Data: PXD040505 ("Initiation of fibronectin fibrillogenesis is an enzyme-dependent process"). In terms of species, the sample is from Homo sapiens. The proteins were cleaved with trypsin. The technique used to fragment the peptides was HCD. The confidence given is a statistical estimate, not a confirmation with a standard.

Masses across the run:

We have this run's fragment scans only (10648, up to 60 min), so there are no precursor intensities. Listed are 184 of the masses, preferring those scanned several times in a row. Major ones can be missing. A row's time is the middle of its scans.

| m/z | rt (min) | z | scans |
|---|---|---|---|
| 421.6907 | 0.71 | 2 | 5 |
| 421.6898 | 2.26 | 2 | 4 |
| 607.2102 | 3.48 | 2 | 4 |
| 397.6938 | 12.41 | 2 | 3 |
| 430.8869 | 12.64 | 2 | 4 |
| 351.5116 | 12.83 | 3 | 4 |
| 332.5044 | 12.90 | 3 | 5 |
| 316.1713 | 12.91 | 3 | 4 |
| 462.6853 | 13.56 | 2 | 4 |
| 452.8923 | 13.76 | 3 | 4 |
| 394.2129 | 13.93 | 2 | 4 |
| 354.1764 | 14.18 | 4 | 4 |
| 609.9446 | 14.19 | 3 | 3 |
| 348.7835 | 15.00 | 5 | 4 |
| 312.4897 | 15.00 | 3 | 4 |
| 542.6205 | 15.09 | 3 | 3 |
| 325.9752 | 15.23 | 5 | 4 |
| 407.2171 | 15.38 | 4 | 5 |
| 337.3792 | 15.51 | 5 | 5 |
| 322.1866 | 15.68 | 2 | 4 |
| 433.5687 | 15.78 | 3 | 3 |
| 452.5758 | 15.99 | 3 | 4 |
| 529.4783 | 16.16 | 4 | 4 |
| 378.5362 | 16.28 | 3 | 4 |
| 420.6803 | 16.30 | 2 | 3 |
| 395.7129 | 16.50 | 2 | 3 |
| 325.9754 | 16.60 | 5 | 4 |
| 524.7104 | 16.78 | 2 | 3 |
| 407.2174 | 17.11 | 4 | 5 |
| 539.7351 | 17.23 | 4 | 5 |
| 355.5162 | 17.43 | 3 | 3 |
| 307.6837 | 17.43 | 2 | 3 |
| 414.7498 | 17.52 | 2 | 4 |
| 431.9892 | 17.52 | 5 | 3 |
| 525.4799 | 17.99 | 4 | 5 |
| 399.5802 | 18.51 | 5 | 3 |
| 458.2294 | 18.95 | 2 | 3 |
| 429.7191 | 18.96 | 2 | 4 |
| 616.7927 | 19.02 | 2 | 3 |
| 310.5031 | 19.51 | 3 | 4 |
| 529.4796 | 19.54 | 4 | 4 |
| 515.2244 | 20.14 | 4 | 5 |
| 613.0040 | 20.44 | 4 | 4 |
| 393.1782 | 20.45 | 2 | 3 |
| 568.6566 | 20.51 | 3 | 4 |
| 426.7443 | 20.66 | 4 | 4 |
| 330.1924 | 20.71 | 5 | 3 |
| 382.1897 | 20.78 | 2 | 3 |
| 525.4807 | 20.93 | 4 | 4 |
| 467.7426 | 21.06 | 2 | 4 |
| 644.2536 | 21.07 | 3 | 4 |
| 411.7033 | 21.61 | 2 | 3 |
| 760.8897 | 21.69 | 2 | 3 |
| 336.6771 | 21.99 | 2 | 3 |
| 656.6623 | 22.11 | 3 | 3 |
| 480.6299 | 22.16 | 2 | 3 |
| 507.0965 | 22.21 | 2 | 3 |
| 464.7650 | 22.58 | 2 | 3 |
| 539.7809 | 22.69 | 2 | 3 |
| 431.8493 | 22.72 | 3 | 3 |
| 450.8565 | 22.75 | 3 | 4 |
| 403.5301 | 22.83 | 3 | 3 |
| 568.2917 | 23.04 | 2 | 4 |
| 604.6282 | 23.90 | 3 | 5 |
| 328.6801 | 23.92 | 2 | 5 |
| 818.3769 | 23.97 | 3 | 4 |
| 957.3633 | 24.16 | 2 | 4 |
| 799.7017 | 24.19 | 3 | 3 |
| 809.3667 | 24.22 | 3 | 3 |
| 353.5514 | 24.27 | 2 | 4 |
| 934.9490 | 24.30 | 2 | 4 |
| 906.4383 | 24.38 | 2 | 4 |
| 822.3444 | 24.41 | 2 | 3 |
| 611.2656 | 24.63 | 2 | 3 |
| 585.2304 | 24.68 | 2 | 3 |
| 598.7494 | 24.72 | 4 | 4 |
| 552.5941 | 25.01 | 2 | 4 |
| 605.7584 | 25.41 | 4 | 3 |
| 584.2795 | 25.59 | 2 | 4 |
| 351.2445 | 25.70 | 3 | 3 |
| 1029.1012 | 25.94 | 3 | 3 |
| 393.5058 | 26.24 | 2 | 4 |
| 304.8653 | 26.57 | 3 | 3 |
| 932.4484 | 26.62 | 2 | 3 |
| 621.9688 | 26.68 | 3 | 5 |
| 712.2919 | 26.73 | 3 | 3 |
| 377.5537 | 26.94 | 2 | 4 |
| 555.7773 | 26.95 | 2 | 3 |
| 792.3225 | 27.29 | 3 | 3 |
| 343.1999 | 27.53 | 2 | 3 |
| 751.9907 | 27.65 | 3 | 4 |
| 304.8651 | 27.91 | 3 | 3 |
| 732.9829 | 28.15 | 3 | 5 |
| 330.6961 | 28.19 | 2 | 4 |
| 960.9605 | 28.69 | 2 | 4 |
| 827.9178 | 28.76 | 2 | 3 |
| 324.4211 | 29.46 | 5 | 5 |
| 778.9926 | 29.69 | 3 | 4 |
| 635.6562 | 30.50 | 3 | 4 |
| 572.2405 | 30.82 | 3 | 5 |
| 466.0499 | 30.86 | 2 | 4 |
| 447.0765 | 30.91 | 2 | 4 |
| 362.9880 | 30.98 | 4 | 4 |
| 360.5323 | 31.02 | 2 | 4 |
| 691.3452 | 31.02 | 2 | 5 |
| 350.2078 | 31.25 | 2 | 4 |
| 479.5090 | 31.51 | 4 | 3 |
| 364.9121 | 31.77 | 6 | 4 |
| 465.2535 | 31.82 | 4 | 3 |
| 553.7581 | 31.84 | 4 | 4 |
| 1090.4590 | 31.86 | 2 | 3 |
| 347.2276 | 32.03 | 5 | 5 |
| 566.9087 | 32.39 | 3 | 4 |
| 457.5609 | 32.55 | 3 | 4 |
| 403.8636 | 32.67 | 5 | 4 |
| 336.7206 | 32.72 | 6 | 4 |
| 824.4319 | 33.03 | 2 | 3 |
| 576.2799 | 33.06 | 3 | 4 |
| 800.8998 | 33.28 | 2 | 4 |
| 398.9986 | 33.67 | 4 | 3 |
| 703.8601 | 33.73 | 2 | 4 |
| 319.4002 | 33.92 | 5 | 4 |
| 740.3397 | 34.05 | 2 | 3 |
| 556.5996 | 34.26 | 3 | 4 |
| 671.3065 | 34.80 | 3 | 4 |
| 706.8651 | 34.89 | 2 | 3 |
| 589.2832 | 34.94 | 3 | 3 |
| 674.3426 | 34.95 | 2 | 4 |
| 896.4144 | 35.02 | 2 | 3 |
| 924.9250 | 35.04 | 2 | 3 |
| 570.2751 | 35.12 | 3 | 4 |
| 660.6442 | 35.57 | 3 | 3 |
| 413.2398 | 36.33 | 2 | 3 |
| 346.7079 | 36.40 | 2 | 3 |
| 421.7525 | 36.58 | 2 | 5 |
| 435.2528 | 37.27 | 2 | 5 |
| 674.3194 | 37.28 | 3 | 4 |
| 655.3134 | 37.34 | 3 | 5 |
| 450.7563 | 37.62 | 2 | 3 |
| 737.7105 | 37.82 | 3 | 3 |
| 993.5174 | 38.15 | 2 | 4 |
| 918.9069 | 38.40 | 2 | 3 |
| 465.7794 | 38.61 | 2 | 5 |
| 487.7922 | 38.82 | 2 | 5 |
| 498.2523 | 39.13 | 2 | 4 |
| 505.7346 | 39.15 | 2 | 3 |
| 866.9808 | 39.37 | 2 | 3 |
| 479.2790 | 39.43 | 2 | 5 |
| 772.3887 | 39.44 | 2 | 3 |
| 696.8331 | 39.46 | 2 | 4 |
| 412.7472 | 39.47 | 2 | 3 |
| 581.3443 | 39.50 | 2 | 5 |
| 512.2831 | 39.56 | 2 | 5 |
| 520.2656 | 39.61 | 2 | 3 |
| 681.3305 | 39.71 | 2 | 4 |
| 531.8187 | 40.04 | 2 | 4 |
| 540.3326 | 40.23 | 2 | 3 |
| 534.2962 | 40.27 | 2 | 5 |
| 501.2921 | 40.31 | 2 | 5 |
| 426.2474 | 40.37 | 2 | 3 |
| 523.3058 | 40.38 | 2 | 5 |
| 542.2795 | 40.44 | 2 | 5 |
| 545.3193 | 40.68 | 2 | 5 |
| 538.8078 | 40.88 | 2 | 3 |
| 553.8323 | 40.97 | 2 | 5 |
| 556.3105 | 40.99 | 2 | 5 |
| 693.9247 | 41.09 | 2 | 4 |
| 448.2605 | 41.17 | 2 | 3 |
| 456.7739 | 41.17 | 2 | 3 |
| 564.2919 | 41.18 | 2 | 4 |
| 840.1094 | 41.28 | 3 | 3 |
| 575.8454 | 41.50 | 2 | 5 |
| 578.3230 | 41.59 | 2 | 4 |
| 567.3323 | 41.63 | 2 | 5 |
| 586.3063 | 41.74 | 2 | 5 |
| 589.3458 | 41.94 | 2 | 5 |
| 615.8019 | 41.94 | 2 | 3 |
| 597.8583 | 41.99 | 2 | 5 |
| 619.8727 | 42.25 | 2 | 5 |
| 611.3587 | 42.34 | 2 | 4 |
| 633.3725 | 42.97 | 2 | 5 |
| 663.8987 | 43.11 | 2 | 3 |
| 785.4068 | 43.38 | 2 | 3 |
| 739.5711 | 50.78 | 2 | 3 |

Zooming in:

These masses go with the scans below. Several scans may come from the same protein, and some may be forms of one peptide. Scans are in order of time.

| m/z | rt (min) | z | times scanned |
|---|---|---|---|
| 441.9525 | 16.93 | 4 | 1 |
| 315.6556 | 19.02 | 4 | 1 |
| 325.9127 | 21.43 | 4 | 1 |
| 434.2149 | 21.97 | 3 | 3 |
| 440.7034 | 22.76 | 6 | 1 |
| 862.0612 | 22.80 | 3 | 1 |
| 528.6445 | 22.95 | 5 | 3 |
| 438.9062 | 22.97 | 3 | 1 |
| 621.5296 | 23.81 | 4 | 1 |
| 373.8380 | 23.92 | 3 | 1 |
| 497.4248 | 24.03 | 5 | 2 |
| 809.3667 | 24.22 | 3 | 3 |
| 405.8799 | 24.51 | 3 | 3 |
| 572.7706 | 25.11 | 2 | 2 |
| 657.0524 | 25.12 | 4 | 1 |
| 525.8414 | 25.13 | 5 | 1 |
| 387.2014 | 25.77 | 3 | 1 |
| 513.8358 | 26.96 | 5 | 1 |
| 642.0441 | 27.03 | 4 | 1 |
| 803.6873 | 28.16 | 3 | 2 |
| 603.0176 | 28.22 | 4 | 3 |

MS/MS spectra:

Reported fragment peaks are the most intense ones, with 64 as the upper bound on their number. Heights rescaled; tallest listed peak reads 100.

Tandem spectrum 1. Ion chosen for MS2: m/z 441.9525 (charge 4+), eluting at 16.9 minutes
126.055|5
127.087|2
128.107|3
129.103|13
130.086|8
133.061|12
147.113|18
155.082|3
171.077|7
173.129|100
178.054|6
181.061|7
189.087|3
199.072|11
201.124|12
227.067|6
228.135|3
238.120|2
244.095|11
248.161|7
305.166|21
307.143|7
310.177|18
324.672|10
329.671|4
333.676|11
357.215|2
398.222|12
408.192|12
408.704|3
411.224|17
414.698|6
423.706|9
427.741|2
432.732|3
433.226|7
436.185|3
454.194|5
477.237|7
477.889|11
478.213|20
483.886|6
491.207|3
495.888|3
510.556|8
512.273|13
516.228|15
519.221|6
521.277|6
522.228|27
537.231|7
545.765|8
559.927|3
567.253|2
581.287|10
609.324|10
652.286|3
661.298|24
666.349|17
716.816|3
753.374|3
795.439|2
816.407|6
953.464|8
Peak annotations: y1-H2O at 129.10 | y1-NH3 at 130.09 | y1 at 147.11 | a2 at 173.13 | b2 at 201.12 | internal-DQ at 244.10 | y2 at 307.14 | y5++ at 329.67 | y3 at 408.19 | y7++ at 408.70 | y8++ at 477.24 | y12+++ at 483.89 | y4 at 521.28 | y13+++ at 522.23 | y9++ at 545.77 | y14+++ at 559.93 | y10++ at 581.29 | y11-H2O++ at 652.29 | y11++ at 661.30 | y12-NH3++ at 716.82 | y7 at 816.41 | y8 at 953.46
Best hit: SLDQC[Carbamidomethyl]AHHGTHITC[Carbamidomethyl]K (confidence 0.99)

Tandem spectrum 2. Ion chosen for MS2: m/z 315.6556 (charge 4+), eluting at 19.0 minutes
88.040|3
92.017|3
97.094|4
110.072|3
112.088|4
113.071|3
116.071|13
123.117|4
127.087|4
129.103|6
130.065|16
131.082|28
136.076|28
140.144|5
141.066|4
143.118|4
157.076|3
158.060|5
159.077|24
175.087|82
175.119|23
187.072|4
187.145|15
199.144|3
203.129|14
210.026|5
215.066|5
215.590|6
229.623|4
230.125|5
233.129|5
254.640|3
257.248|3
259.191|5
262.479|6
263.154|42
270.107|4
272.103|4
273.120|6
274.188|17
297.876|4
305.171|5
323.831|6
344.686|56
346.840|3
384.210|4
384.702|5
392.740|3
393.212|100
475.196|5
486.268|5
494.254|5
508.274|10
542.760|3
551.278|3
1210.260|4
Peak annotations: H immonium at 110.07 | R-NH3 immonium at 112.09 | a2 at 131.08 | Y immonium at 136.08 | b2-H2O at 141.07 | b2 at 159.08 | y1 at 175.12 | y5+++ at 230.13 | y4-NH3++ at 254.64 | y6+++ at 262.48 | y4++ at 263.15 | b3 at 273.12 | y5++ at 344.69 | y6-NH3++ at 384.70 | y6++ at 393.21 | b4 at 475.20 | y7++ at 494.25 | y4-NH3 at 508.27 | y8-NH3++ at 542.76
Best hit: SANW[Oxidation]PYGHRR (confidence 0.90)

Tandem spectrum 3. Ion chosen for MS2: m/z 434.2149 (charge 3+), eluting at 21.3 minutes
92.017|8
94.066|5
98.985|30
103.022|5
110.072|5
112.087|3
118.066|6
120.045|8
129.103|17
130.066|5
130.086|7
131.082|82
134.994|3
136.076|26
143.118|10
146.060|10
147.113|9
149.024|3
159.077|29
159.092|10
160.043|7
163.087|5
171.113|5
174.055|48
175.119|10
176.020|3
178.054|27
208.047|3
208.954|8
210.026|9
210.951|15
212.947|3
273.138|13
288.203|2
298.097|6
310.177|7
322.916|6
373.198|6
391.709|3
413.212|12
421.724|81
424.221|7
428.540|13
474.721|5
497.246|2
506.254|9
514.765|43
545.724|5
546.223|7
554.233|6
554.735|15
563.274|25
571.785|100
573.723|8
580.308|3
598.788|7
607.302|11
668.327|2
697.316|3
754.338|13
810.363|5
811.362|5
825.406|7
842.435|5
Relative to scan 2, this peptide measures about 41.03 Da heavier. Shared peaks include that scan's b2 and y1. Moved by the same mass, divided by the ion's charge: that scan's y7++ to 514.77.
Peak annotations: H immonium at 110.07 | R-NH3 immonium at 112.09 | a2 at 131.08 | Y immonium at 136.08 | b2 at 159.08 | W immonium at 159.09 | y1 at 175.12 | y5++ at 373.20 | y6-NH3++ at 413.21 | y6++ at 421.72 | p-NH3+++ at 428.54 | y7-NH3++ at 506.25 | y7++ at 514.77 | y8-NH3++ at 563.27 | y8++ at 571.79 | y9-NH3++ at 598.79 | y9++ at 607.30 | internal-PYGH[Carbamidomethyl]R at 668.33 | y6-NH3 at 825.41 | y6 at 842.44
Best hit: SANWPYGH[Carbamidomethyl]RR (confidence 0.70); alternatively something else (confidence 0.30)

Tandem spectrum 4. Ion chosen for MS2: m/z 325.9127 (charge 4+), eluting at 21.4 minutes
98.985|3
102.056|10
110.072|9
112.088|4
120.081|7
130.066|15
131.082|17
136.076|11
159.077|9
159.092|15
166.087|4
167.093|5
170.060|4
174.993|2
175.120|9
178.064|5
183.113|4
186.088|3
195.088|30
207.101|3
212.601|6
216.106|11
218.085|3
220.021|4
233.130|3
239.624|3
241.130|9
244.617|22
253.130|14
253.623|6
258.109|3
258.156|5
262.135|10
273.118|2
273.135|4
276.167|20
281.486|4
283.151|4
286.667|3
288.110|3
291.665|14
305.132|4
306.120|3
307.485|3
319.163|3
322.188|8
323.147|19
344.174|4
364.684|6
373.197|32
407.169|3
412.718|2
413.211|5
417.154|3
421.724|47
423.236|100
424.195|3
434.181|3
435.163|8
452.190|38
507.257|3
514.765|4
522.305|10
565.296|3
Against scan 2, this peptide measures about 41.03 Da heavier. The peaks in common include that scan's b2, b3 and y1. Shifted by that mass, divided by the ion's charge: that scan's y7++ to 514.77.
Peak annotations: H immonium at 110.07 | R-NH3 immonium at 112.09 | a2 at 131.08 | Y immonium at 136.08 | b2 at 159.08 | W immonium at 159.09 | y1 at 175.12 | b3 at 273.12 | y6+++ at 281.49 | y4-NH3++ at 283.15 | y4++ at 291.67 | y5-NH3++ at 364.68 | y5++ at 373.20 | y6-NH3++ at 413.21 | y6++ at 421.72 | y7++ at 514.77 | y4-NH3 at 565.30
Best hit: SANWPYGH[Carbamidomethyl]RR (confidence 0.70); alternatively something else (confidence 0.30)

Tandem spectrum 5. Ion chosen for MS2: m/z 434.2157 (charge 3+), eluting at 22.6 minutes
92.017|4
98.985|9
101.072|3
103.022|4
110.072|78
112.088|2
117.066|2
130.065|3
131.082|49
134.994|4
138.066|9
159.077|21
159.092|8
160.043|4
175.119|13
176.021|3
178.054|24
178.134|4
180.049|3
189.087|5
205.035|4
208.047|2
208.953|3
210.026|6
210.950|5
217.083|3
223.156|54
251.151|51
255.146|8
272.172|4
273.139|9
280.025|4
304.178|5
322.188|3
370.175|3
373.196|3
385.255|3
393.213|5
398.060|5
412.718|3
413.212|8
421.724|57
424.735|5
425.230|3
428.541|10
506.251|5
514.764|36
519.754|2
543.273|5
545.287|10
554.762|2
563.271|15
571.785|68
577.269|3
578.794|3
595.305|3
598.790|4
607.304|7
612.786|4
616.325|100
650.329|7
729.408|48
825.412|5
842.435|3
Relative to scan 2, the neutral mass is about 41.03 Da heavier. The peaks in common include scan 2's b2 and y1. Moved by the same mass, divided by the ion's charge: that scan's y7++ to 514.76.
Peak annotations: H immonium at 110.07 | R-NH3 immonium at 112.09 | a2 at 131.08 | b2 at 159.08 | W immonium at 159.09 | y1 at 175.12 | y5++ at 373.20 | y6-NH3++ at 413.21 | y6++ at 421.72 | p-NH3+++ at 428.54 | y7-NH3++ at 506.25 | y7++ at 514.76 | b9-H2O++ at 554.76 | y8-NH3++ at 563.27 | y8++ at 571.79 | y9-NH3++ at 598.79 | y9++ at 607.30 | y6-NH3 at 825.41 | y6 at 842.44
Best hit: SANWPYGH[Carbamidomethyl]RR (confidence 0.70); alternatively something else (confidence 0.30)

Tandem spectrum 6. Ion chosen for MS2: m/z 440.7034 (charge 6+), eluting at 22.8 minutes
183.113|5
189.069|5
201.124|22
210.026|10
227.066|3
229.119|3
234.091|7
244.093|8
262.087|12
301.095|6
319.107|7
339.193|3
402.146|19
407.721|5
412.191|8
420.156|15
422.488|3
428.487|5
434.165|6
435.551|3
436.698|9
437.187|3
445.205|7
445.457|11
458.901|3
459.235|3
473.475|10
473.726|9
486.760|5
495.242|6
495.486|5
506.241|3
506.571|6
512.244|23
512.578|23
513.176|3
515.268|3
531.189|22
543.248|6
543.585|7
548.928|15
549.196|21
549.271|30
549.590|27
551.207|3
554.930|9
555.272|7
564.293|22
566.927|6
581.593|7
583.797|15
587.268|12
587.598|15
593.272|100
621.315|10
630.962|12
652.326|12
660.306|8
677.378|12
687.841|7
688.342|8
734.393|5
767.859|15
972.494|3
Peak annotations: internal-LS-H2O at 183.11 | internal-LS at 201.12 | internal-LD at 229.12 | a2 at 234.09 | internal-DQ at 244.09 | b2 at 262.09 | b3-H2O at 301.10 | b3 at 319.11 | y5++ at 339.19 | b4-H2O at 402.15 | y6++ at 407.72 | b4 at 420.16 | y11+++ at 458.90 | y11+++ isotope at 459.24 | y8++ at 486.76 | y12+++ at 512.24 | y12+++ isotope at 512.58 | b5-H2O at 531.19 | b5 at 549.20 | y13+++ at 554.93 | y4 at 564.29 | y9++ at 583.80 | y14+++ at 593.27 | y15+++ at 630.96 | y10++ at 652.33 | y5 at 677.38 | y11++ at 687.84 | y11++ isotope at 688.34 | y12++ at 767.86 | y8 at 972.49
Best hit: C[Carbamidomethyl]TGTELSLDQC[Carbamidomethyl]AHH[Carbamidomethyl]GTHITC[Carbamidomethyl]KR (confidence 0.45); alternatively C[Carbamidomethyl]TGTELSLDQC[Carbamidomethyl]AHHGTH[Carbamidomethyl]ITC[Carbamidomethyl]KR (confidence 0.20); alternatively something else (confidence 0.35)
The site of the modification is ambiguous.

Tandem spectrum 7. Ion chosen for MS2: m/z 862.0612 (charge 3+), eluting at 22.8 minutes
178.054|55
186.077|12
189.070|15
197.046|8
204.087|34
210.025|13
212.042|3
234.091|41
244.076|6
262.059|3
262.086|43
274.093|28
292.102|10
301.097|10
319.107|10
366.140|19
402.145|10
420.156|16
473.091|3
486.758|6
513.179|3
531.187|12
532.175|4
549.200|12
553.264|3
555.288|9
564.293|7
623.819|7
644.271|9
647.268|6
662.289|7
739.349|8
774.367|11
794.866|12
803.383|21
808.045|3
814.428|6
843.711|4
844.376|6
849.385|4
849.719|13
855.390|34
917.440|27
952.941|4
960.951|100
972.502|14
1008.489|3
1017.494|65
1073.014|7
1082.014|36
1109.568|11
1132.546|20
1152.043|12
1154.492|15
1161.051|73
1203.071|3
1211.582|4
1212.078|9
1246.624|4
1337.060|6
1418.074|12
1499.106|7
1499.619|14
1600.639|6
Peak annotations: a2 at 234.09 | b2-H2O at 244.08 | b2 at 262.09 | b3-H2O at 301.10 | b3 at 319.11 | b4-H2O at 402.15 | b4 at 420.16 | y8++ at 486.76 | b5-H2O at 531.19 | b5 at 549.20 | y9++ at 555.29 | y4 at 564.29 | y10++ at 623.82 | b6-H2O at 644.27 | b6 at 662.29 | y12++ at 739.35 | y20+++ at 774.37 | y13-NH3++ at 794.87 | y13++ at 803.38 | y6 at 814.43 | b8-H2O at 844.38 | p-H2O+++ at 855.39 | y15++ at 917.44 | y16++ at 960.95 | y8 at 972.50 | y17-H2O++ at 1008.49 | y17++ at 1017.49 | y18-H2O++ at 1073.01 | y18++ at 1082.01 | y9 at 1109.57 | y19++ at 1132.55 | y20-H2O++ at 1152.04 | y20++ at 1161.05 | y21-NH3++ at 1203.07 | y21++ at 1211.58 | y21++ isotope at 1212.08 | y10 at 1246.62
Best hit: C[Carbamidomethyl]TGTELSLDQC[Carbamidomethyl]AHHGTHITC[Carbamidomethyl]KR as its M+2 isotope (confidence 0.99)

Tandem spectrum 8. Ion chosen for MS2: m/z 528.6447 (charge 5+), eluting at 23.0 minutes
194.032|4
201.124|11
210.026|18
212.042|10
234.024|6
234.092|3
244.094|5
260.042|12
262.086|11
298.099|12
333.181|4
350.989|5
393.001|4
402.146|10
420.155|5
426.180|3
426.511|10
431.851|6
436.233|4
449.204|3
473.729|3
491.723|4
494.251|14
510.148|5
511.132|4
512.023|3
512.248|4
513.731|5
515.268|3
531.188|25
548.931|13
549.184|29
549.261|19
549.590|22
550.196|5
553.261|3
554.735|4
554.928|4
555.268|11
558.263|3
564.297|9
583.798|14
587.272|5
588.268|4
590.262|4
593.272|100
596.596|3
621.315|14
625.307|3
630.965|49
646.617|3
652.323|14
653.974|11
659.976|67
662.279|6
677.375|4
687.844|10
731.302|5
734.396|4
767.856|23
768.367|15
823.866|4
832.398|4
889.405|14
Peak annotations: internal-LS at 201.12 | a2 at 234.09 | internal-DQ at 244.09 | b2 at 262.09 | b4-H2O at 402.15 | b4 at 420.16 | y6++ at 436.23 | y12+++ at 512.25 | y8++ at 515.27 | b5-H2O at 531.19 | y13+++ at 554.93 | y9++ at 583.80 | y14+++ at 593.27 | y4 at 621.32 | y15+++ at 630.97 | y10++ at 652.32 | y16+++ at 659.98 | b6 at 662.28 | y11++ at 687.84 | b7-H2O at 731.30 | y5 at 734.40 | y12++ at 767.86 | y14++ at 889.41
Best hit: C[Carbamidomethyl]TGTELSLDQC[Carbamidomethyl]AHHGTHITC[Carbamidomethyl]K[Carbamidomethyl]R (confidence 0.45); alternatively C[Carbamidomethyl]TGTELSLDQC[Carbamidomethyl]AHHGTH[Carbamidomethyl]ITC[Carbamidomethyl]KR (confidence 0.25); alternatively something else (confidence 0.30)
The site of the modification is ambiguous.

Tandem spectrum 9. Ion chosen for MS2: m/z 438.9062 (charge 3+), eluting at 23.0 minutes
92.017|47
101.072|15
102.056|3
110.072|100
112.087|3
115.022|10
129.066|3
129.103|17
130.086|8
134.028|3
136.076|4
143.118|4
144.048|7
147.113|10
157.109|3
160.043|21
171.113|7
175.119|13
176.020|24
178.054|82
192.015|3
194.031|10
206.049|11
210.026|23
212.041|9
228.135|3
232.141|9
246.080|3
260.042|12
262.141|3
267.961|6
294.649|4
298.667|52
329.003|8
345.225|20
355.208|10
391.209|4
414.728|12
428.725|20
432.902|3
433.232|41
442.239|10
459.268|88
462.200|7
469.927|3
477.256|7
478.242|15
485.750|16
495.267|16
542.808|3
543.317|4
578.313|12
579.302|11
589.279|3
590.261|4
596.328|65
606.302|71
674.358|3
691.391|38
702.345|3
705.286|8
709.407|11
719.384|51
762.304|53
Peak annotations: Q immonium at 101.07 | H immonium at 110.07 | R-NH3 immonium at 112.09 | internal-LG-CO at 143.12 | y1-H2O at 157.11 | internal-LG at 171.11 | y1 at 175.12 | internal-NL at 228.14 | y2 at 232.14 | b5-H2O++ at 294.65 | y5++ at 298.67 | y3 at 345.23 | y6++ at 355.21 | b3 at 391.21 | b7++ at 428.73 | p-H2O+++ at 432.90 | p-NH3+++ at 433.23 | y4-NH3 at 442.24 | y4 at 459.27 | b4 at 478.24 | b8++ at 485.75 | y5-NH3 at 579.30 | b5-NH3 at 589.28 | y5 at 596.33 | b5 at 606.30 | a6 at 691.39 | y6 at 709.41 | b6 at 719.38
Best hit: RFSSQIHNLGR (confidence 0.99)

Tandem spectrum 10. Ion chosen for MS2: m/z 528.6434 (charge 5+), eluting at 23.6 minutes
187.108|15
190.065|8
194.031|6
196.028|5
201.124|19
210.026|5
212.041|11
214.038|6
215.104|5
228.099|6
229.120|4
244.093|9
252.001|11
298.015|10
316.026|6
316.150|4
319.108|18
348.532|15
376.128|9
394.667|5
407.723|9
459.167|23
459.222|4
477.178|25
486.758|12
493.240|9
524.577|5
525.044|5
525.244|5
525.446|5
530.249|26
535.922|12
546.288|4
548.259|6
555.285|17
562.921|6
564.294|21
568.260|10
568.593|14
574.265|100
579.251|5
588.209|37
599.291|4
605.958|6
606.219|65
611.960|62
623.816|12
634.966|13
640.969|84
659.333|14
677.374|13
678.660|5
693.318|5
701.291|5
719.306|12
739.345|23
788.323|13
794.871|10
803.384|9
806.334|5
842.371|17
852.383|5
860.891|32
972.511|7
Peak annotations: a1 at 190.07 | internal-LS at 201.12 | internal-LD at 229.12 | internal-DQ at 244.09 | internal-SLD at 316.15 | b2 at 319.11 | b3 at 376.13 | y6++ at 407.72 | b4-H2O at 459.17 | b4 at 477.18 | y8++ at 486.76 | y12+++ at 493.24 | p-H2O^5 at 525.04 | p-NH3^5 at 525.24 | p-NH3^5 isotope at 525.45 | y13+++ at 535.92 | y4-H2O at 546.29 | y9++ at 555.29 | y4 at 564.29 | y14+++ at 574.27 | b5-H2O at 588.21 | b5 at 606.22 | y15+++ at 611.96 | y10++ at 623.82 | y16+++ at 640.97 | y11++ at 659.33 | y5 at 677.37 | y17+++ at 678.66 | b6-H2O at 701.29 | b6 at 719.31 | y12++ at 739.35 | b7-H2O at 788.32 | y13-NH3++ at 794.87 | y13++ at 803.38 | b7 at 806.33 | y14-NH3++ at 852.38 | y14++ at 860.89 | y8 at 972.51
Best hit: [Carbamidomethyl]-C[Carbamidomethyl]TGTELSLDQC[Carbamidomethyl]AHHGTHITC[Carbamidomethyl]KR (confidence 0.75); alternatively something else (confidence 0.25)

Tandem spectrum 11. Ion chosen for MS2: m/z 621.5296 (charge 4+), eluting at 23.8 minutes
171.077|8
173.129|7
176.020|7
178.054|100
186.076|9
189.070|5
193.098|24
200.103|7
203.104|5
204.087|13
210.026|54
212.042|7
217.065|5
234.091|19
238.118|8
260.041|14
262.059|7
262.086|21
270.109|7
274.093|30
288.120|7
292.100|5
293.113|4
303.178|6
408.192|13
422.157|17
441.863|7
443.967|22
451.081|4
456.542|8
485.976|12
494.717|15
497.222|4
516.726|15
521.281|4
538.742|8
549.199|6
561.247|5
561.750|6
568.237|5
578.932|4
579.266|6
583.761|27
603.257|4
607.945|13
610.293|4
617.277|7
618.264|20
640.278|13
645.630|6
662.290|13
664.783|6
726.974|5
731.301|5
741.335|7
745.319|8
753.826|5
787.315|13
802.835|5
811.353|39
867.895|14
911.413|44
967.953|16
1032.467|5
Peak annotations: a2 at 234.09 | b2 at 262.09 | internal-GTE-H2O at 270.11 | internal-GTE at 288.12 | y3 at 408.19 | y4 at 521.28 | b5 at 549.20 | y14+++ at 578.93 | y14+++ isotope at 579.27 | y15+++ at 607.95 | p-NH3++++ at 617.28 | y16+++ at 645.63 | b6 at 662.29 | b7-H2O at 731.30 | y19+++ at 741.34 | y12-NH3++ at 745.32 | y13-NH3++ at 802.84 | y13++ at 811.35 | y14++ at 867.90 | y15++ at 911.41 | y16++ at 967.95 | y17++ at 1032.47
Best hit: C[Carbamidomethyl]TGTELSLDQC[Carbamidomethyl]AH[Carbamidomethyl]HGTHITC[Carbamidomethyl]K (confidence 0.10); alternatively C[Carbamidomethyl]TGTELSLDQC[Carbamidomethyl]AHH[Carbamidomethyl]GTHITC[Carbamidomethyl]K (confidence 0.10); alternatively C[Carbamidomethyl]TGTELSLDQC[Carbamidomethyl]AHHGTH[Carbamidomethyl]ITC[Carbamidomethyl]K (confidence 0.10); alternatively something else (confidence 0.70)
The site of the modification is ambiguous.

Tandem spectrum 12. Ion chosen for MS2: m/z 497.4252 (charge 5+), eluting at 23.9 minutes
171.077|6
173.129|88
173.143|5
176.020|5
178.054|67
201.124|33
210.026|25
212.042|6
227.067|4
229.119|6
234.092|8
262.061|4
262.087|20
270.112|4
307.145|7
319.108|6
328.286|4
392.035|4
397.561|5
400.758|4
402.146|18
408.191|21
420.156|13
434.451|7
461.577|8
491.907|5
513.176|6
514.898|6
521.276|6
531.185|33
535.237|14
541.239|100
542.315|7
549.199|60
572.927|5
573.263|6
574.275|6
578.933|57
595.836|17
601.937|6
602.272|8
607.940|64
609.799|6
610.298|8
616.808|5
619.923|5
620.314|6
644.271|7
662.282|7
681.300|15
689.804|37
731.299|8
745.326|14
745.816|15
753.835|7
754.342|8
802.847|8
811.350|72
Peak annotations: internal-LS-CO at 173.13 | internal-LS at 201.12 | internal-LD at 229.12 | a2 at 234.09 | b2 at 262.09 | y2 at 307.15 | b3 at 319.11 | b4-H2O at 402.15 | y3 at 408.19 | b4 at 420.16 | y4 at 521.28 | b5-H2O at 531.19 | y13+++ at 541.24 | b5 at 549.20 | y9++ at 574.28 | y14+++ at 578.93 | y15+++ at 607.94 | y10++ at 609.80 | y10++ isotope at 610.30 | b6-H2O at 644.27 | b6 at 662.28 | y11-NH3++ at 681.30 | y11++ at 689.80 | b7-H2O at 731.30 | y12-NH3++ at 745.33 | y12++ at 753.84 | y12++ isotope at 754.34 | y13-NH3++ at 802.85 | y13++ at 811.35
Best hit: C[Carbamidomethyl]TGTELSLDQC[Carbamidomethyl]AHHGTH[Carbamidomethyl]ITC[Carbamidomethyl]K (confidence 0.25); alternatively C[Carbamidomethyl]TGTELSLDQC[Carbamidomethyl]AH[Carbamidomethyl]HGTHITC[Carbamidomethyl]K (confidence 0.25); alternatively C[Carbamidomethyl]TGTELSLDQC[Carbamidomethyl]AHH[Carbamidomethyl]GTHITC[Carbamidomethyl]K (confidence 0.25); alternatively something else (confidence 0.25)
The site of the modification is ambiguous.

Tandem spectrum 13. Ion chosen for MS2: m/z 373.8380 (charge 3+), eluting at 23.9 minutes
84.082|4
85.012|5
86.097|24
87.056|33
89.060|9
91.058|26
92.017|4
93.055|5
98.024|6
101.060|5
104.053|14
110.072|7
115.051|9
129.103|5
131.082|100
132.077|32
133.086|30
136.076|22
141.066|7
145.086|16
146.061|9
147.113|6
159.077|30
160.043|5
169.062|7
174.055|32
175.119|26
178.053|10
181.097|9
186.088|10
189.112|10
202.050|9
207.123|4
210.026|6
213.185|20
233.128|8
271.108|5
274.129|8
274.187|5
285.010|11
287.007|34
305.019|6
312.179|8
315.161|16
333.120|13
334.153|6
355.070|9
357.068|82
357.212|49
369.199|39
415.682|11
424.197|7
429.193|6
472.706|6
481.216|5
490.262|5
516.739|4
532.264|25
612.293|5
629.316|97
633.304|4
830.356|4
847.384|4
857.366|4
Compared with scan 2, the neutral mass is about 140.10 Da lighter. Recurring here: that scan's b2 and y1. Shifted by that mass, divided by the ion's charge: scan 2's y7++ to 424.20 (y6++ here).
Peak annotations: N immonium at 87.06 | H immonium at 110.07 | a2 at 131.08 | Y immonium at 136.08 | b2-H2O at 141.07 | b2 at 159.08 | y1 at 175.12 | internal-AN at 186.09 | y2 at 312.18 | y5++ at 315.16 | internal-NW[Dioxidation] at 333.12 | y3 at 369.20 | y6-NH3++ at 415.68 | y6++ at 424.20 | y7-NH3++ at 472.71 | y7++ at 481.22 | y8++ at 516.74 | y4 at 532.26 | y5-NH3 at 612.29 | y5 at 629.32 | y6-NH3 at 830.36 | y6 at 847.38
Best hit: SANW[Dioxidation]PYGHR (confidence 0.90)

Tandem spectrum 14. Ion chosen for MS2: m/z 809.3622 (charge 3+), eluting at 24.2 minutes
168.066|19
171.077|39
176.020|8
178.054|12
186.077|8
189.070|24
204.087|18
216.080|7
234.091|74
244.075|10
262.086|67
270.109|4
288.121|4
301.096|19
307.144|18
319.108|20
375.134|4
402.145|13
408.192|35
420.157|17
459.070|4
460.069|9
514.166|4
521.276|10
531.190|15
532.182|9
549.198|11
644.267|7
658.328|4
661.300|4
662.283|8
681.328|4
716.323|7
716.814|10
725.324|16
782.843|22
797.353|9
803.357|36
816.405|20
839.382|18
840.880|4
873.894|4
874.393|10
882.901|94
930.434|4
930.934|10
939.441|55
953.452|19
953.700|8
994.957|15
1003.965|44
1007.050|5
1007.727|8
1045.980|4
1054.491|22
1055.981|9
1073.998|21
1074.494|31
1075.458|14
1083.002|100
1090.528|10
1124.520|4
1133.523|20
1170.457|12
Against scan 1, this peptide measures about 661.28 Da heavier. Recurring here: that scan's y2, y3, y4, y7 and y11++.
Peak annotations: a2 at 234.09 | b2-H2O at 244.08 | b2 at 262.09 | internal-GTE-H2O at 270.11 | internal-GTE at 288.12 | b3-H2O at 301.10 | y2 at 307.14 | b3 at 319.11 | b4-H2O at 402.15 | y3 at 408.19 | b4 at 420.16 | y4 at 521.28 | b5-H2O at 531.19 | b5 at 549.20 | b6-H2O at 644.27 | y11++ at 661.30 | b6 at 662.28 | y12-H2O++ at 716.32 | y12-NH3++ at 716.81 | y12++ at 725.32 | y13++ at 782.84 | p-H2O+++ at 803.36 | y7 at 816.41 | y14++ at 839.38 | y15-H2O++ at 873.89 | y15-NH3++ at 874.39 | y15++ at 882.90 | y16-H2O++ at 930.43 | y16-NH3++ at 930.93 | y16++ at 939.44 | y17-H2O++ at 994.96 | y17++ at 1003.97 | y18-NH3++ at 1045.98 | y18++ at 1054.49 | y19-H2O++ at 1074.00 | y19-NH3++ at 1074.49 | y19++ at 1083.00 | y9 at 1090.53 | y20-H2O++ at 1124.52 | y20++ at 1133.52
Best hit: C[Carbamidomethyl]TGTELSLDQC[Carbamidomethyl]AHHGTHITC[Carbamidomethyl]K (confidence 0.99)

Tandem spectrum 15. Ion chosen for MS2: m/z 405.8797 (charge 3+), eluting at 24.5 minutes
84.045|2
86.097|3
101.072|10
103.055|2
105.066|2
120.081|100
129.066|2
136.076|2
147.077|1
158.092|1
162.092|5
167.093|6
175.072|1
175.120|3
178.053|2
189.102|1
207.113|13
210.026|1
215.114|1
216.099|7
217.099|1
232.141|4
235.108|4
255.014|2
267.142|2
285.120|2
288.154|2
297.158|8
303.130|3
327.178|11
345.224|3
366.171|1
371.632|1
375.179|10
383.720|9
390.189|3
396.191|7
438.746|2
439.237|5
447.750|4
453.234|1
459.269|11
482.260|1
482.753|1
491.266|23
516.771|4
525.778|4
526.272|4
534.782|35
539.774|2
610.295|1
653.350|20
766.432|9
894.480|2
Against scan 9, the neutral mass is about 99.08 Da lighter. Recurring here: that scan's y1, y2, y3 and y4.
Peak annotations: Q-NH3 immonium at 84.05 | L/I immonium at 86.10 | Q immonium at 101.07 | F immonium at 120.08 | internal-SS-CO at 147.08 | y1-NH3 at 158.09 | internal-SS at 175.07 | y1 at 175.12 | a2 at 207.11 | y2-NH3 at 215.11 | internal-SQ at 216.10 | b2-H2O at 217.10 | y2 at 232.14 | b2 at 235.11 | internal-SSQ-H2O at 285.12 | internal-SSQ at 303.13 | y5++ at 327.18 | y3 at 345.22 | y6++ at 383.72 | y7-NH3++ at 439.24 | y7++ at 447.75 | y4 at 459.27 | y8-H2O++ at 482.26 | y8-NH3++ at 482.75 | y8++ at 491.27 | y9-H2O++ at 525.78 | y9-NH3++ at 526.27 | y9++ at 534.78 | y5 at 653.35 | y6 at 766.43
Best hit: FSSQIH[Carbamidomethyl]NLGR (confidence 0.90)

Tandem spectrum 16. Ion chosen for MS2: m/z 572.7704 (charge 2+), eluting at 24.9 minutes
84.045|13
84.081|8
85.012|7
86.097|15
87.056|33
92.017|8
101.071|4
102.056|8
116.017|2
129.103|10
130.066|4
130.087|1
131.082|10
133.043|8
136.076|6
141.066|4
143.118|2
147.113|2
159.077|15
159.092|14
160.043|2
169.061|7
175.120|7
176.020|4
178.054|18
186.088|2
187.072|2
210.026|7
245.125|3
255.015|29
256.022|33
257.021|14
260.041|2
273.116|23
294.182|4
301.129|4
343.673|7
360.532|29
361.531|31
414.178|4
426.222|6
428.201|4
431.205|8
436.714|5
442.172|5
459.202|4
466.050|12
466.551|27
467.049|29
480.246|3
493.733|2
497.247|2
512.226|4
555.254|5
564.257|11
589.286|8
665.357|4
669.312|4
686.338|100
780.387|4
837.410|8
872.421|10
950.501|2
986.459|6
Relative to scan 13, this peptide measures about 25.03 Da heavier. Shared peaks include that scan's b2 and y1. Shifted by that mass, divided by the ion's charge: scan 13's y6 to 872.42, y6++ to 436.71, y7++ to 493.73.
Peak annotations: N immonium at 87.06 | a2 at 131.08 | Y immonium at 136.08 | b2-H2O at 141.07 | b2 at 159.08 | W immonium at 159.09 | y1 at 175.12 | a3 at 245.13 | y5++ at 343.67 | y3 at 426.22 | y6-NH3++ at 428.20 | a4 at 431.21 | y6++ at 436.71 | b4-NH3 at 442.17 | b4 at 459.20 | y7++ at 493.73 | internal-PYGH[Carbamidomethyl] at 512.23 | p-NH3++ at 564.26 | y4 at 589.29 | y5-NH3 at 669.31 | y5 at 686.34 | y6 at 872.42 | y7 at 986.46
Best hit: SANWPYGH[Carbamidomethyl]R (confidence 0.75); alternatively something else (confidence 0.25)

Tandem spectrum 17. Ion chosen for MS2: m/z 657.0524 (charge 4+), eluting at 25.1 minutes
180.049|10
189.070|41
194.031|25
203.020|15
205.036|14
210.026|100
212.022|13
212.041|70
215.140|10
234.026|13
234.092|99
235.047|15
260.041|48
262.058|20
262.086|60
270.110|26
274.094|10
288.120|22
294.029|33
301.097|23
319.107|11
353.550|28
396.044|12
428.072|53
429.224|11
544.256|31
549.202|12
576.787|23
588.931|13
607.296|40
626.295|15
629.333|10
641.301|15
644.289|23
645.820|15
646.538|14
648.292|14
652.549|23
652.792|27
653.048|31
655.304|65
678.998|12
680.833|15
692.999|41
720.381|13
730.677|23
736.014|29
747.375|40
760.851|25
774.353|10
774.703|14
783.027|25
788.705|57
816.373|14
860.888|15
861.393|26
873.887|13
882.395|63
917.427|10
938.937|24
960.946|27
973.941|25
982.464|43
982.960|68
Against scan 14, the neutral mass is about 199.12 Da heavier. Shared peaks include that scan's b2, b3 and b5. Moved by the same mass, divided by the ion's charge: that scan's y3 to 607.30 (y4 here), y4 to 720.38 (y5 here), y11++ to 760.85 (y12++ here), y13++ to 882.40 (y14++ here), y14++ to 938.94 (y15++ here).
Peak annotations: internal-IT at 215.14 | a2 at 234.09 | b2 at 262.09 | internal-GTE-H2O at 270.11 | internal-GTE at 288.12 | b3-H2O at 301.10 | b3 at 319.11 | y6++ at 429.22 | b5 at 549.20 | y9++ at 576.79 | y4 at 607.30 | y15+++ at 626.30 | p-H2O++++ at 652.55 | p-NH3++++ at 652.79 | p-NH3++++ isotope at 653.05 | y16+++ at 655.30 | y11++ at 680.83 | y17+++ at 693.00 | y5 at 720.38 | y18+++ at 736.01 | y12++ at 760.85 | y20+++ at 788.71 | y13-NH3++ at 816.37 | y14-NH3++ at 873.89 | y14++ at 882.40 | y15++ at 938.94 | y16-NH3++ at 973.94
Best hit: C[Carbamidomethyl]TGTELSLDQC[Carbamidomethyl]AHHGTHITC[Carbamidomethyl]K[Carbamyl]R (confidence 0.80); alternatively something else (confidence 0.20)

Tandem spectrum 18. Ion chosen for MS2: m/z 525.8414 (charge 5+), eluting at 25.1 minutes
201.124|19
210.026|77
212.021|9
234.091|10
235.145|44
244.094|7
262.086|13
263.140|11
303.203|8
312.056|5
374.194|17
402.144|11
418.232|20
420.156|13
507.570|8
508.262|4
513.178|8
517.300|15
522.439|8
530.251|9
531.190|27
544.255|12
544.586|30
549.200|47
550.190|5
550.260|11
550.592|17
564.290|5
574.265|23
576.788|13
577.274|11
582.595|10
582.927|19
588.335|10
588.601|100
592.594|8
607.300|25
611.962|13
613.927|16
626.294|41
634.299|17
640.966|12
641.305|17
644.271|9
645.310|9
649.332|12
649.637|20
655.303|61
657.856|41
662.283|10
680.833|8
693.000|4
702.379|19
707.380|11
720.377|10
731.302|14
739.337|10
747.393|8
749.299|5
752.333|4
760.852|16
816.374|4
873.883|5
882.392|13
Relative to scan 14, this peptide measures about 199.11 Da heavier. Shared peaks include scan 14's b2, b4, b5 and b6. Moved by the same mass, divided by the ion's charge: scan 14's y3 to 607.30 (y4 here), y4 to 720.38 (y5 here), y11++ to 760.85 (y12++ here), y13++ to 882.39 (y14++ here).
Peak annotations: internal-LS at 201.12 | a2 at 234.09 | internal-DQ at 244.09 | b2 at 262.09 | b4-H2O at 402.14 | b4 at 420.16 | y12+++ at 507.57 | y8++ at 508.26 | p-NH3^5 at 522.44 | b5-H2O at 531.19 | b5 at 549.20 | y13+++ at 550.26 | y13+++ isotope at 550.59 | y9++ at 576.79 | y14+++ at 588.60 | y4 at 607.30 | y15+++ at 626.29 | b6-H2O at 644.27 | y10++ at 645.31 | y16+++ at 655.30 | b6 at 662.28 | y11++ at 680.83 | y17+++ at 693.00 | y5-H2O at 702.38 | y5 at 720.38 | b7-H2O at 731.30 | y12-NH3++ at 752.33 | y12++ at 760.85 | y13-NH3++ at 816.37 | y14-NH3++ at 873.88 | y14++ at 882.39
Best hit: C[Carbamidomethyl]TGTELSLDQC[Carbamidomethyl]AHHGTHITC[Carbamidomethyl]K[Carbamyl]R (confidence 0.75); alternatively something else (confidence 0.25)

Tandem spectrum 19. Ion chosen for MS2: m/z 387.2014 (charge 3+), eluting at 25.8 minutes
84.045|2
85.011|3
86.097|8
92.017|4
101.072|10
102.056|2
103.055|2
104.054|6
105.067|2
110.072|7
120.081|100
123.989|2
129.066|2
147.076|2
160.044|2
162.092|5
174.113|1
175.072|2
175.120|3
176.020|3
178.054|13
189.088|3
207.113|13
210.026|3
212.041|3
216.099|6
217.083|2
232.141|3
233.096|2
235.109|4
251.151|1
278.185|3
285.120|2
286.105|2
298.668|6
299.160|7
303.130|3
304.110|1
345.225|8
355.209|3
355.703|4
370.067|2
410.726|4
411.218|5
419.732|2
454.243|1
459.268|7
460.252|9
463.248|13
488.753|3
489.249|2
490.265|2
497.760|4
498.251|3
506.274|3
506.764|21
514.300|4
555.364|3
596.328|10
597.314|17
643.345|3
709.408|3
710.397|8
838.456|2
Relative to scan 15, the neutral mass is about 56.03 Da lighter. Shared peaks include scan 15's b2, y1, y2 and y3. Shifted by that mass, divided by the ion's charge: scan 15's y5 to 597.31, y5++ to 299.16, y6 to 710.40, y6++ to 355.70, y7++ to 419.73.
Peak annotations: Q-NH3 immonium at 84.05 | L/I immonium at 86.10 | Q immonium at 101.07 | H immonium at 110.07 | F immonium at 120.08 | internal-SS-CO at 147.08 | internal-SS at 175.07 | y1 at 175.12 | a2 at 207.11 | internal-SQ at 216.10 | y2 at 232.14 | b2 at 235.11 | internal-IH at 251.15 | internal-SSQ-H2O at 285.12 | y5++ at 299.16 | internal-SSQ at 303.13 | y3 at 345.23 | y6++ at 355.70 | y7-NH3++ at 411.22 | y7++ at 419.73 | y8-H2O++ at 454.24 | y4 at 460.25 | y8++ at 463.25 | y9-H2O++ at 497.76 | y9-NH3++ at 498.25 | y9++ at 506.76 | y5 at 597.31 | y6 at 710.40 | y7 at 838.46
Best hit: FSSQIHN[Deamidated]LGR (confidence 0.95)

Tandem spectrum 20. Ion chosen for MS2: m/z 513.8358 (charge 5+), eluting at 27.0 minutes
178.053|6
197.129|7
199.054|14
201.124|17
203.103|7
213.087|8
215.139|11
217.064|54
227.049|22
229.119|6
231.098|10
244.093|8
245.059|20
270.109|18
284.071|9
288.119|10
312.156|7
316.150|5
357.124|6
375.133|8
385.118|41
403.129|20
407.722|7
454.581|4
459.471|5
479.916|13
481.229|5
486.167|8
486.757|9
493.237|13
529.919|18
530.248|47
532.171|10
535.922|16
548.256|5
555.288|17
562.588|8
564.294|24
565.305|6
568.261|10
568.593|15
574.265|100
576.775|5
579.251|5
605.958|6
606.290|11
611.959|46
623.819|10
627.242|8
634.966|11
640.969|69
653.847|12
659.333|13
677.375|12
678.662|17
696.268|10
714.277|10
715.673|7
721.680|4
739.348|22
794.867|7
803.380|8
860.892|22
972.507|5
Peak annotations: internal-IT-H2O at 197.13 | internal-LS at 201.12 | internal-TE-CO at 203.10 | internal-TE-H2O at 213.09 | internal-IT at 215.14 | a2 at 217.06 | b2-H2O at 227.05 | internal-LD at 229.12 | internal-TE at 231.10 | internal-DQ at 244.09 | b2 at 245.06 | internal-GTE-H2O at 270.11 | b3-H2O at 284.07 | internal-GTE at 288.12 | internal-SLD at 316.15 | a4 at 375.13 | b4-H2O at 385.12 | b4 at 403.13 | y6++ at 407.72 | y8++ at 486.76 | y12+++ at 493.24 | b5 at 532.17 | y13+++ at 535.92 | y9++ at 555.29 | y4 at 564.29 | y14+++ at 574.27 | y15+++ at 611.96 | y10++ at 623.82 | b6-H2O at 627.24 | y16+++ at 640.97 | y11++ at 659.33 | y5 at 677.38 | y17+++ at 678.66 | b7-H2O at 714.28 | y18+++ at 721.68 | y12++ at 739.35 | y13-NH3++ at 794.87 | y13++ at 803.38 | y14++ at 860.89 | y8 at 972.51
Best hit: C[Pyro-carbamidomethyl]TGTELSLDQC[Carbamidomethyl]AHHGTHITC[Carbamidomethyl]KR (confidence 0.75); alternatively something else (confidence 0.25)

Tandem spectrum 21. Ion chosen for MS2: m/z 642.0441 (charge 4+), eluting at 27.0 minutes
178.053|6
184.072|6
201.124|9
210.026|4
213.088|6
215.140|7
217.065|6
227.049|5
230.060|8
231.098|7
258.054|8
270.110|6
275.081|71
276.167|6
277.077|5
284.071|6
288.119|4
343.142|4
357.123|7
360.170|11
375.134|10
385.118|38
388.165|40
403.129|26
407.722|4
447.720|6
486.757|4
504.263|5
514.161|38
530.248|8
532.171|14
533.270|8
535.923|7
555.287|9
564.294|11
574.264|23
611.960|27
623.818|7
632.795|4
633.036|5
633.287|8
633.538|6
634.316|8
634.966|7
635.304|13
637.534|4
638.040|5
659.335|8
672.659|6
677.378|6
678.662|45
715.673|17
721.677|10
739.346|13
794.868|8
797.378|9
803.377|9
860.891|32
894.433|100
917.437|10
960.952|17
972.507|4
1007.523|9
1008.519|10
Peak annotations: internal-LS at 201.12 | internal-TE-H2O at 213.09 | internal-IT at 215.14 | a2 at 217.07 | b2-H2O at 227.05 | internal-TE at 231.10 | internal-GTE-H2O at 270.11 | b3-H2O at 284.07 | internal-GTE at 288.12 | a4 at 375.13 | b4-H2O at 385.12 | b4 at 403.13 | y6++ at 407.72 | y8++ at 486.76 | b5-H2O at 514.16 | b5 at 532.17 | y13+++ at 535.92 | y9++ at 555.29 | y4 at 564.29 | y14+++ at 574.26 | y15+++ at 611.96 | y10++ at 623.82 | p-H2O++++ at 637.53 | y11++ at 659.34 | y5 at 677.38 | y17+++ at 678.66 | y18+++ at 721.68 | y12++ at 739.35 | y13-NH3++ at 794.87 | y13++ at 803.38 | y14++ at 860.89 | y15++ at 917.44 | y16++ at 960.95 | y8 at 972.51
Best hit: C[Pyro-carbamidomethyl]TGTELSLDQC[Carbamidomethyl]AHHGTHITC[Carbamidomethyl]KR (confidence 0.70); alternatively something else (confidence 0.30)

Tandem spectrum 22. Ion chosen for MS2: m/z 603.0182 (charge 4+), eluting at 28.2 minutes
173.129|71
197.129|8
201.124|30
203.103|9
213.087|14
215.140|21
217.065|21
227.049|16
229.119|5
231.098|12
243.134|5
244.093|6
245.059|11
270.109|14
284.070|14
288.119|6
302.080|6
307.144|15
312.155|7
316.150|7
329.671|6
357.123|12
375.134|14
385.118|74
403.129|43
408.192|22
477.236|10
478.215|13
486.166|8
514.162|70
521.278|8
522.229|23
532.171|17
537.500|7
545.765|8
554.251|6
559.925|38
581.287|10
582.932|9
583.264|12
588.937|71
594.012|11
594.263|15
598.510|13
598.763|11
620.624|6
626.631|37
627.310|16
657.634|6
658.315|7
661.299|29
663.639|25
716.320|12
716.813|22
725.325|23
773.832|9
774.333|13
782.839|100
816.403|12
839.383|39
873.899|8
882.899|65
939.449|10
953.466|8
Compared with scan 14, this peptide measures about 17.02 Da lighter. The peaks in common include scan 14's y4, y7, y11++, y12++, y13++, y14++, y15++ and y16++. Moved by the same mass: scan 14's b2 to 245.06, b3 to 302.08, b4 to 403.13, b5 to 532.17.
Peak annotations: internal-LS-CO at 173.13 | internal-IT-H2O at 197.13 | internal-LS at 201.12 | internal-TE-CO at 203.10 | internal-TE-H2O at 213.09 | internal-IT at 215.14 | a2 at 217.07 | b2-H2O at 227.05 | internal-LD at 229.12 | internal-TE at 231.10 | internal-EL at 243.13 | internal-DQ at 244.09 | b2 at 245.06 | internal-GTE-H2O at 270.11 | b3-H2O at 284.07 | internal-GTE at 288.12 | b3 at 302.08 | y2 at 307.14 | internal-SLD at 316.15 | y5++ at 329.67 | a4 at 375.13 | b4-H2O at 385.12 | b4 at 403.13 | y3 at 408.19 | y8++ at 477.24 | b5-H2O at 514.16 | y4 at 521.28 | y13+++ at 522.23 | b5 at 532.17 | y9++ at 545.77 | y14+++ at 559.93 | y10++ at 581.29 | y15+++ at 588.94 | p-H2O++++ at 598.51 | p-NH3++++ at 598.76 | y16+++ at 626.63 | y11++ at 661.30 | y12-H2O++ at 716.32 | y12-NH3++ at 716.81 | y12++ at 725.33 | y13-H2O++ at 773.83 | y13-NH3++ at 774.33 | y13++ at 782.84 | y7 at 816.40 | y14++ at 839.38 | y15-H2O++ at 873.90 | y15++ at 882.90 | y16++ at 939.45 | y8 at 953.47
Best hit: C[Pyro-carbamidomethyl]TGTELSLDQC[Carbamidomethyl]AHHGTHITC[Carbamidomethyl]K (confidence 0.75); alternatively something else (confidence 0.25)

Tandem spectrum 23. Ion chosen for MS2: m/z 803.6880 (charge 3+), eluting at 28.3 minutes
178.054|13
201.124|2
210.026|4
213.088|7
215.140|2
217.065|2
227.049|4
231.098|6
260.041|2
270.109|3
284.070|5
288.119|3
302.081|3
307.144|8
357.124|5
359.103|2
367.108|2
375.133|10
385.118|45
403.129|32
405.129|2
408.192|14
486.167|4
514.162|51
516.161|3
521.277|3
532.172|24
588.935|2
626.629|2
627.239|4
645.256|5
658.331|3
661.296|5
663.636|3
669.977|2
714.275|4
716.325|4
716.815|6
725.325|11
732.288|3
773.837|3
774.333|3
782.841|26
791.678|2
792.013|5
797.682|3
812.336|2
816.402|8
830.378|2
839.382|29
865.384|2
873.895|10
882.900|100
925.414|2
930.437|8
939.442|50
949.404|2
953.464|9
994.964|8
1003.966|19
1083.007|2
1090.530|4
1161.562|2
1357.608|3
Against scan 14, the neutral mass is about 17.02 Da lighter. The peaks in common include scan 14's y11++, y12++, y13++, y14++, y15++, y16++, y17++ and y19++. Moved by the same mass: scan 14's b3 to 302.08, b4 to 403.13, b5 to 532.17, b6 to 645.26.
Peak annotations: internal-LS at 201.12 | internal-TE-H2O at 213.09 | internal-IT at 215.14 | a2 at 217.07 | b2-H2O at 227.05 | internal-TE at 231.10 | internal-GTE-H2O at 270.11 | b3-H2O at 284.07 | internal-GTE at 288.12 | b3 at 302.08 | y2 at 307.14 | a4 at 375.13 | b4-H2O at 385.12 | b4 at 403.13 | y3 at 408.19 | b5-H2O at 514.16 | y4 at 521.28 | b5 at 532.17 | b6-H2O at 627.24 | b6 at 645.26 | y5 at 658.33 | y11++ at 661.30 | b7-H2O at 714.28 | y12-H2O++ at 716.33 | y12-NH3++ at 716.82 | y12++ at 725.33 | b7 at 732.29 | y13-H2O++ at 773.84 | y13-NH3++ at 774.33 | y13++ at 782.84 | p-H2O+++ at 797.68 | y7 at 816.40 | y14-H2O++ at 830.38 | y14++ at 839.38 | y15-H2O++ at 873.90 | y15++ at 882.90 | y16-H2O++ at 930.44 | y16++ at 939.44 | y8 at 953.46 | y17-H2O++ at 994.96 | y17++ at 1003.97 | y19++ at 1083.01 | y9 at 1090.53 | y10 at 1161.56
Best hit: C[Pyro-carbamidomethyl]TGTELSLDQC[Carbamidomethyl]AHHGTHITC[Carbamidomethyl]K (confidence 0.75); alternatively something else (confidence 0.25)

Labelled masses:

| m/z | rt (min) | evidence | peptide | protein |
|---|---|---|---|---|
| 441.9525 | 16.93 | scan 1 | SLDQC[Carbamidomethyl]AHHGTHITC[Carbamidomethyl]K | LOXL3 |
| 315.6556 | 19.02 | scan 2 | SANW[Oxidation]PYGHRR | LOXL3 |
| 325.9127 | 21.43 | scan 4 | SANWPYGH[Carbamidomethyl]RR (uncertain) | LOXL3, if the peptide is right |
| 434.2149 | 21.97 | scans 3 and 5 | SANWPYGH[Carbamidomethyl]RR (uncertain) | LOXL3, if the peptide is right |
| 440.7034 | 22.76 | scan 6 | C[Carbamidomethyl]TGTELSLDQC[Carbamidomethyl]AHH[Carbamidomethyl]GTHITC[Carbamidomethyl]KR (only a guess) | LOXL3, if the peptide is right |
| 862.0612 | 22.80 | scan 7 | C[Carbamidomethyl]TGTELSLDQC[Carbamidomethyl]AHHGTHITC[Carbamidomethyl]KR as its M+2 isotope | LOXL3 |
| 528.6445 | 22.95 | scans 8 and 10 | [Carbamidomethyl]-C[Carbamidomethyl]TGTELSLDQC[Carbamidomethyl]AHHGTHITC[Carbamidomethyl]KR (uncertain) | LOXL3, if the peptide is right |
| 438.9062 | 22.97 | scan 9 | RFSSQIHNLGR | LOXL3 |
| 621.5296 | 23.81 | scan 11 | C[Carbamidomethyl]TGTELSLDQC[Carbamidomethyl]AH[Carbamidomethyl]HGTHITC[Carbamidomethyl]K (only a guess) | LOXL3, if the peptide is right |
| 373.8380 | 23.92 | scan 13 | SANW[Dioxidation]PYGHR | LOXL3 |
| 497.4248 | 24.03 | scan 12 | C[Carbamidomethyl]TGTELSLDQC[Carbamidomethyl]AHHGTH[Carbamidomethyl]ITC[Carbamidomethyl]K (only a guess) | LOXL3, if the peptide is right |
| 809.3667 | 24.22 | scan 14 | C[Carbamidomethyl]TGTELSLDQC[Carbamidomethyl]AHHGTHITC[Carbamidomethyl]K | LOXL3 |
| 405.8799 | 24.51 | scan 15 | FSSQIH[Carbamidomethyl]NLGR | LOXL3 |
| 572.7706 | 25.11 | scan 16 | SANWPYGH[Carbamidomethyl]R (uncertain) | LOXL3, if the peptide is right |
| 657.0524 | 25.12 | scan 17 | C[Carbamidomethyl]TGTELSLDQC[Carbamidomethyl]AHHGTHITC[Carbamidomethyl]K[Carbamyl]R (uncertain) | LOXL3, if the peptide is right |
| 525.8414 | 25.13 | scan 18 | C[Carbamidomethyl]TGTELSLDQC[Carbamidomethyl]AHHGTHITC[Carbamidomethyl]K[Carbamyl]R (uncertain) | LOXL3, if the peptide is right |
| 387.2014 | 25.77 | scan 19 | FSSQIHN[Deamidated]LGR | LOXL3 |
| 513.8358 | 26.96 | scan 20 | C[Pyro-carbamidomethyl]TGTELSLDQC[Carbamidomethyl]AHHGTHITC[Carbamidomethyl]KR (uncertain) | LOXL3, if the peptide is right |
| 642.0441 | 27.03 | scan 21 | C[Pyro-carbamidomethyl]TGTELSLDQC[Carbamidomethyl]AHHGTHITC[Carbamidomethyl]KR (uncertain) | LOXL3, if the peptide is right |
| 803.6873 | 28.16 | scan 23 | C[Pyro-carbamidomethyl]TGTELSLDQC[Carbamidomethyl]AHHGTHITC[Carbamidomethyl]K (uncertain) | LOXL3, if the peptide is right |
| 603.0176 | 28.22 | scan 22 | C[Pyro-carbamidomethyl]TGTELSLDQC[Carbamidomethyl]AHHGTHITC[Carbamidomethyl]K (uncertain) | LOXL3, if the peptide is right |

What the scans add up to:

- Scans 1, 2, 7, 9, 13, 14, 15 and 19: 7 peptides of Lysyl oxidase homolog 3 (LOXL3, P58215). These scans cover residues 492-513, 567-576 and 579-589 of its 753 residues. Scans 3, 4, 5, 6, 8, 10, 11, 12, 16, 17, 18, 20, 21, 22 and 23 may belong here too.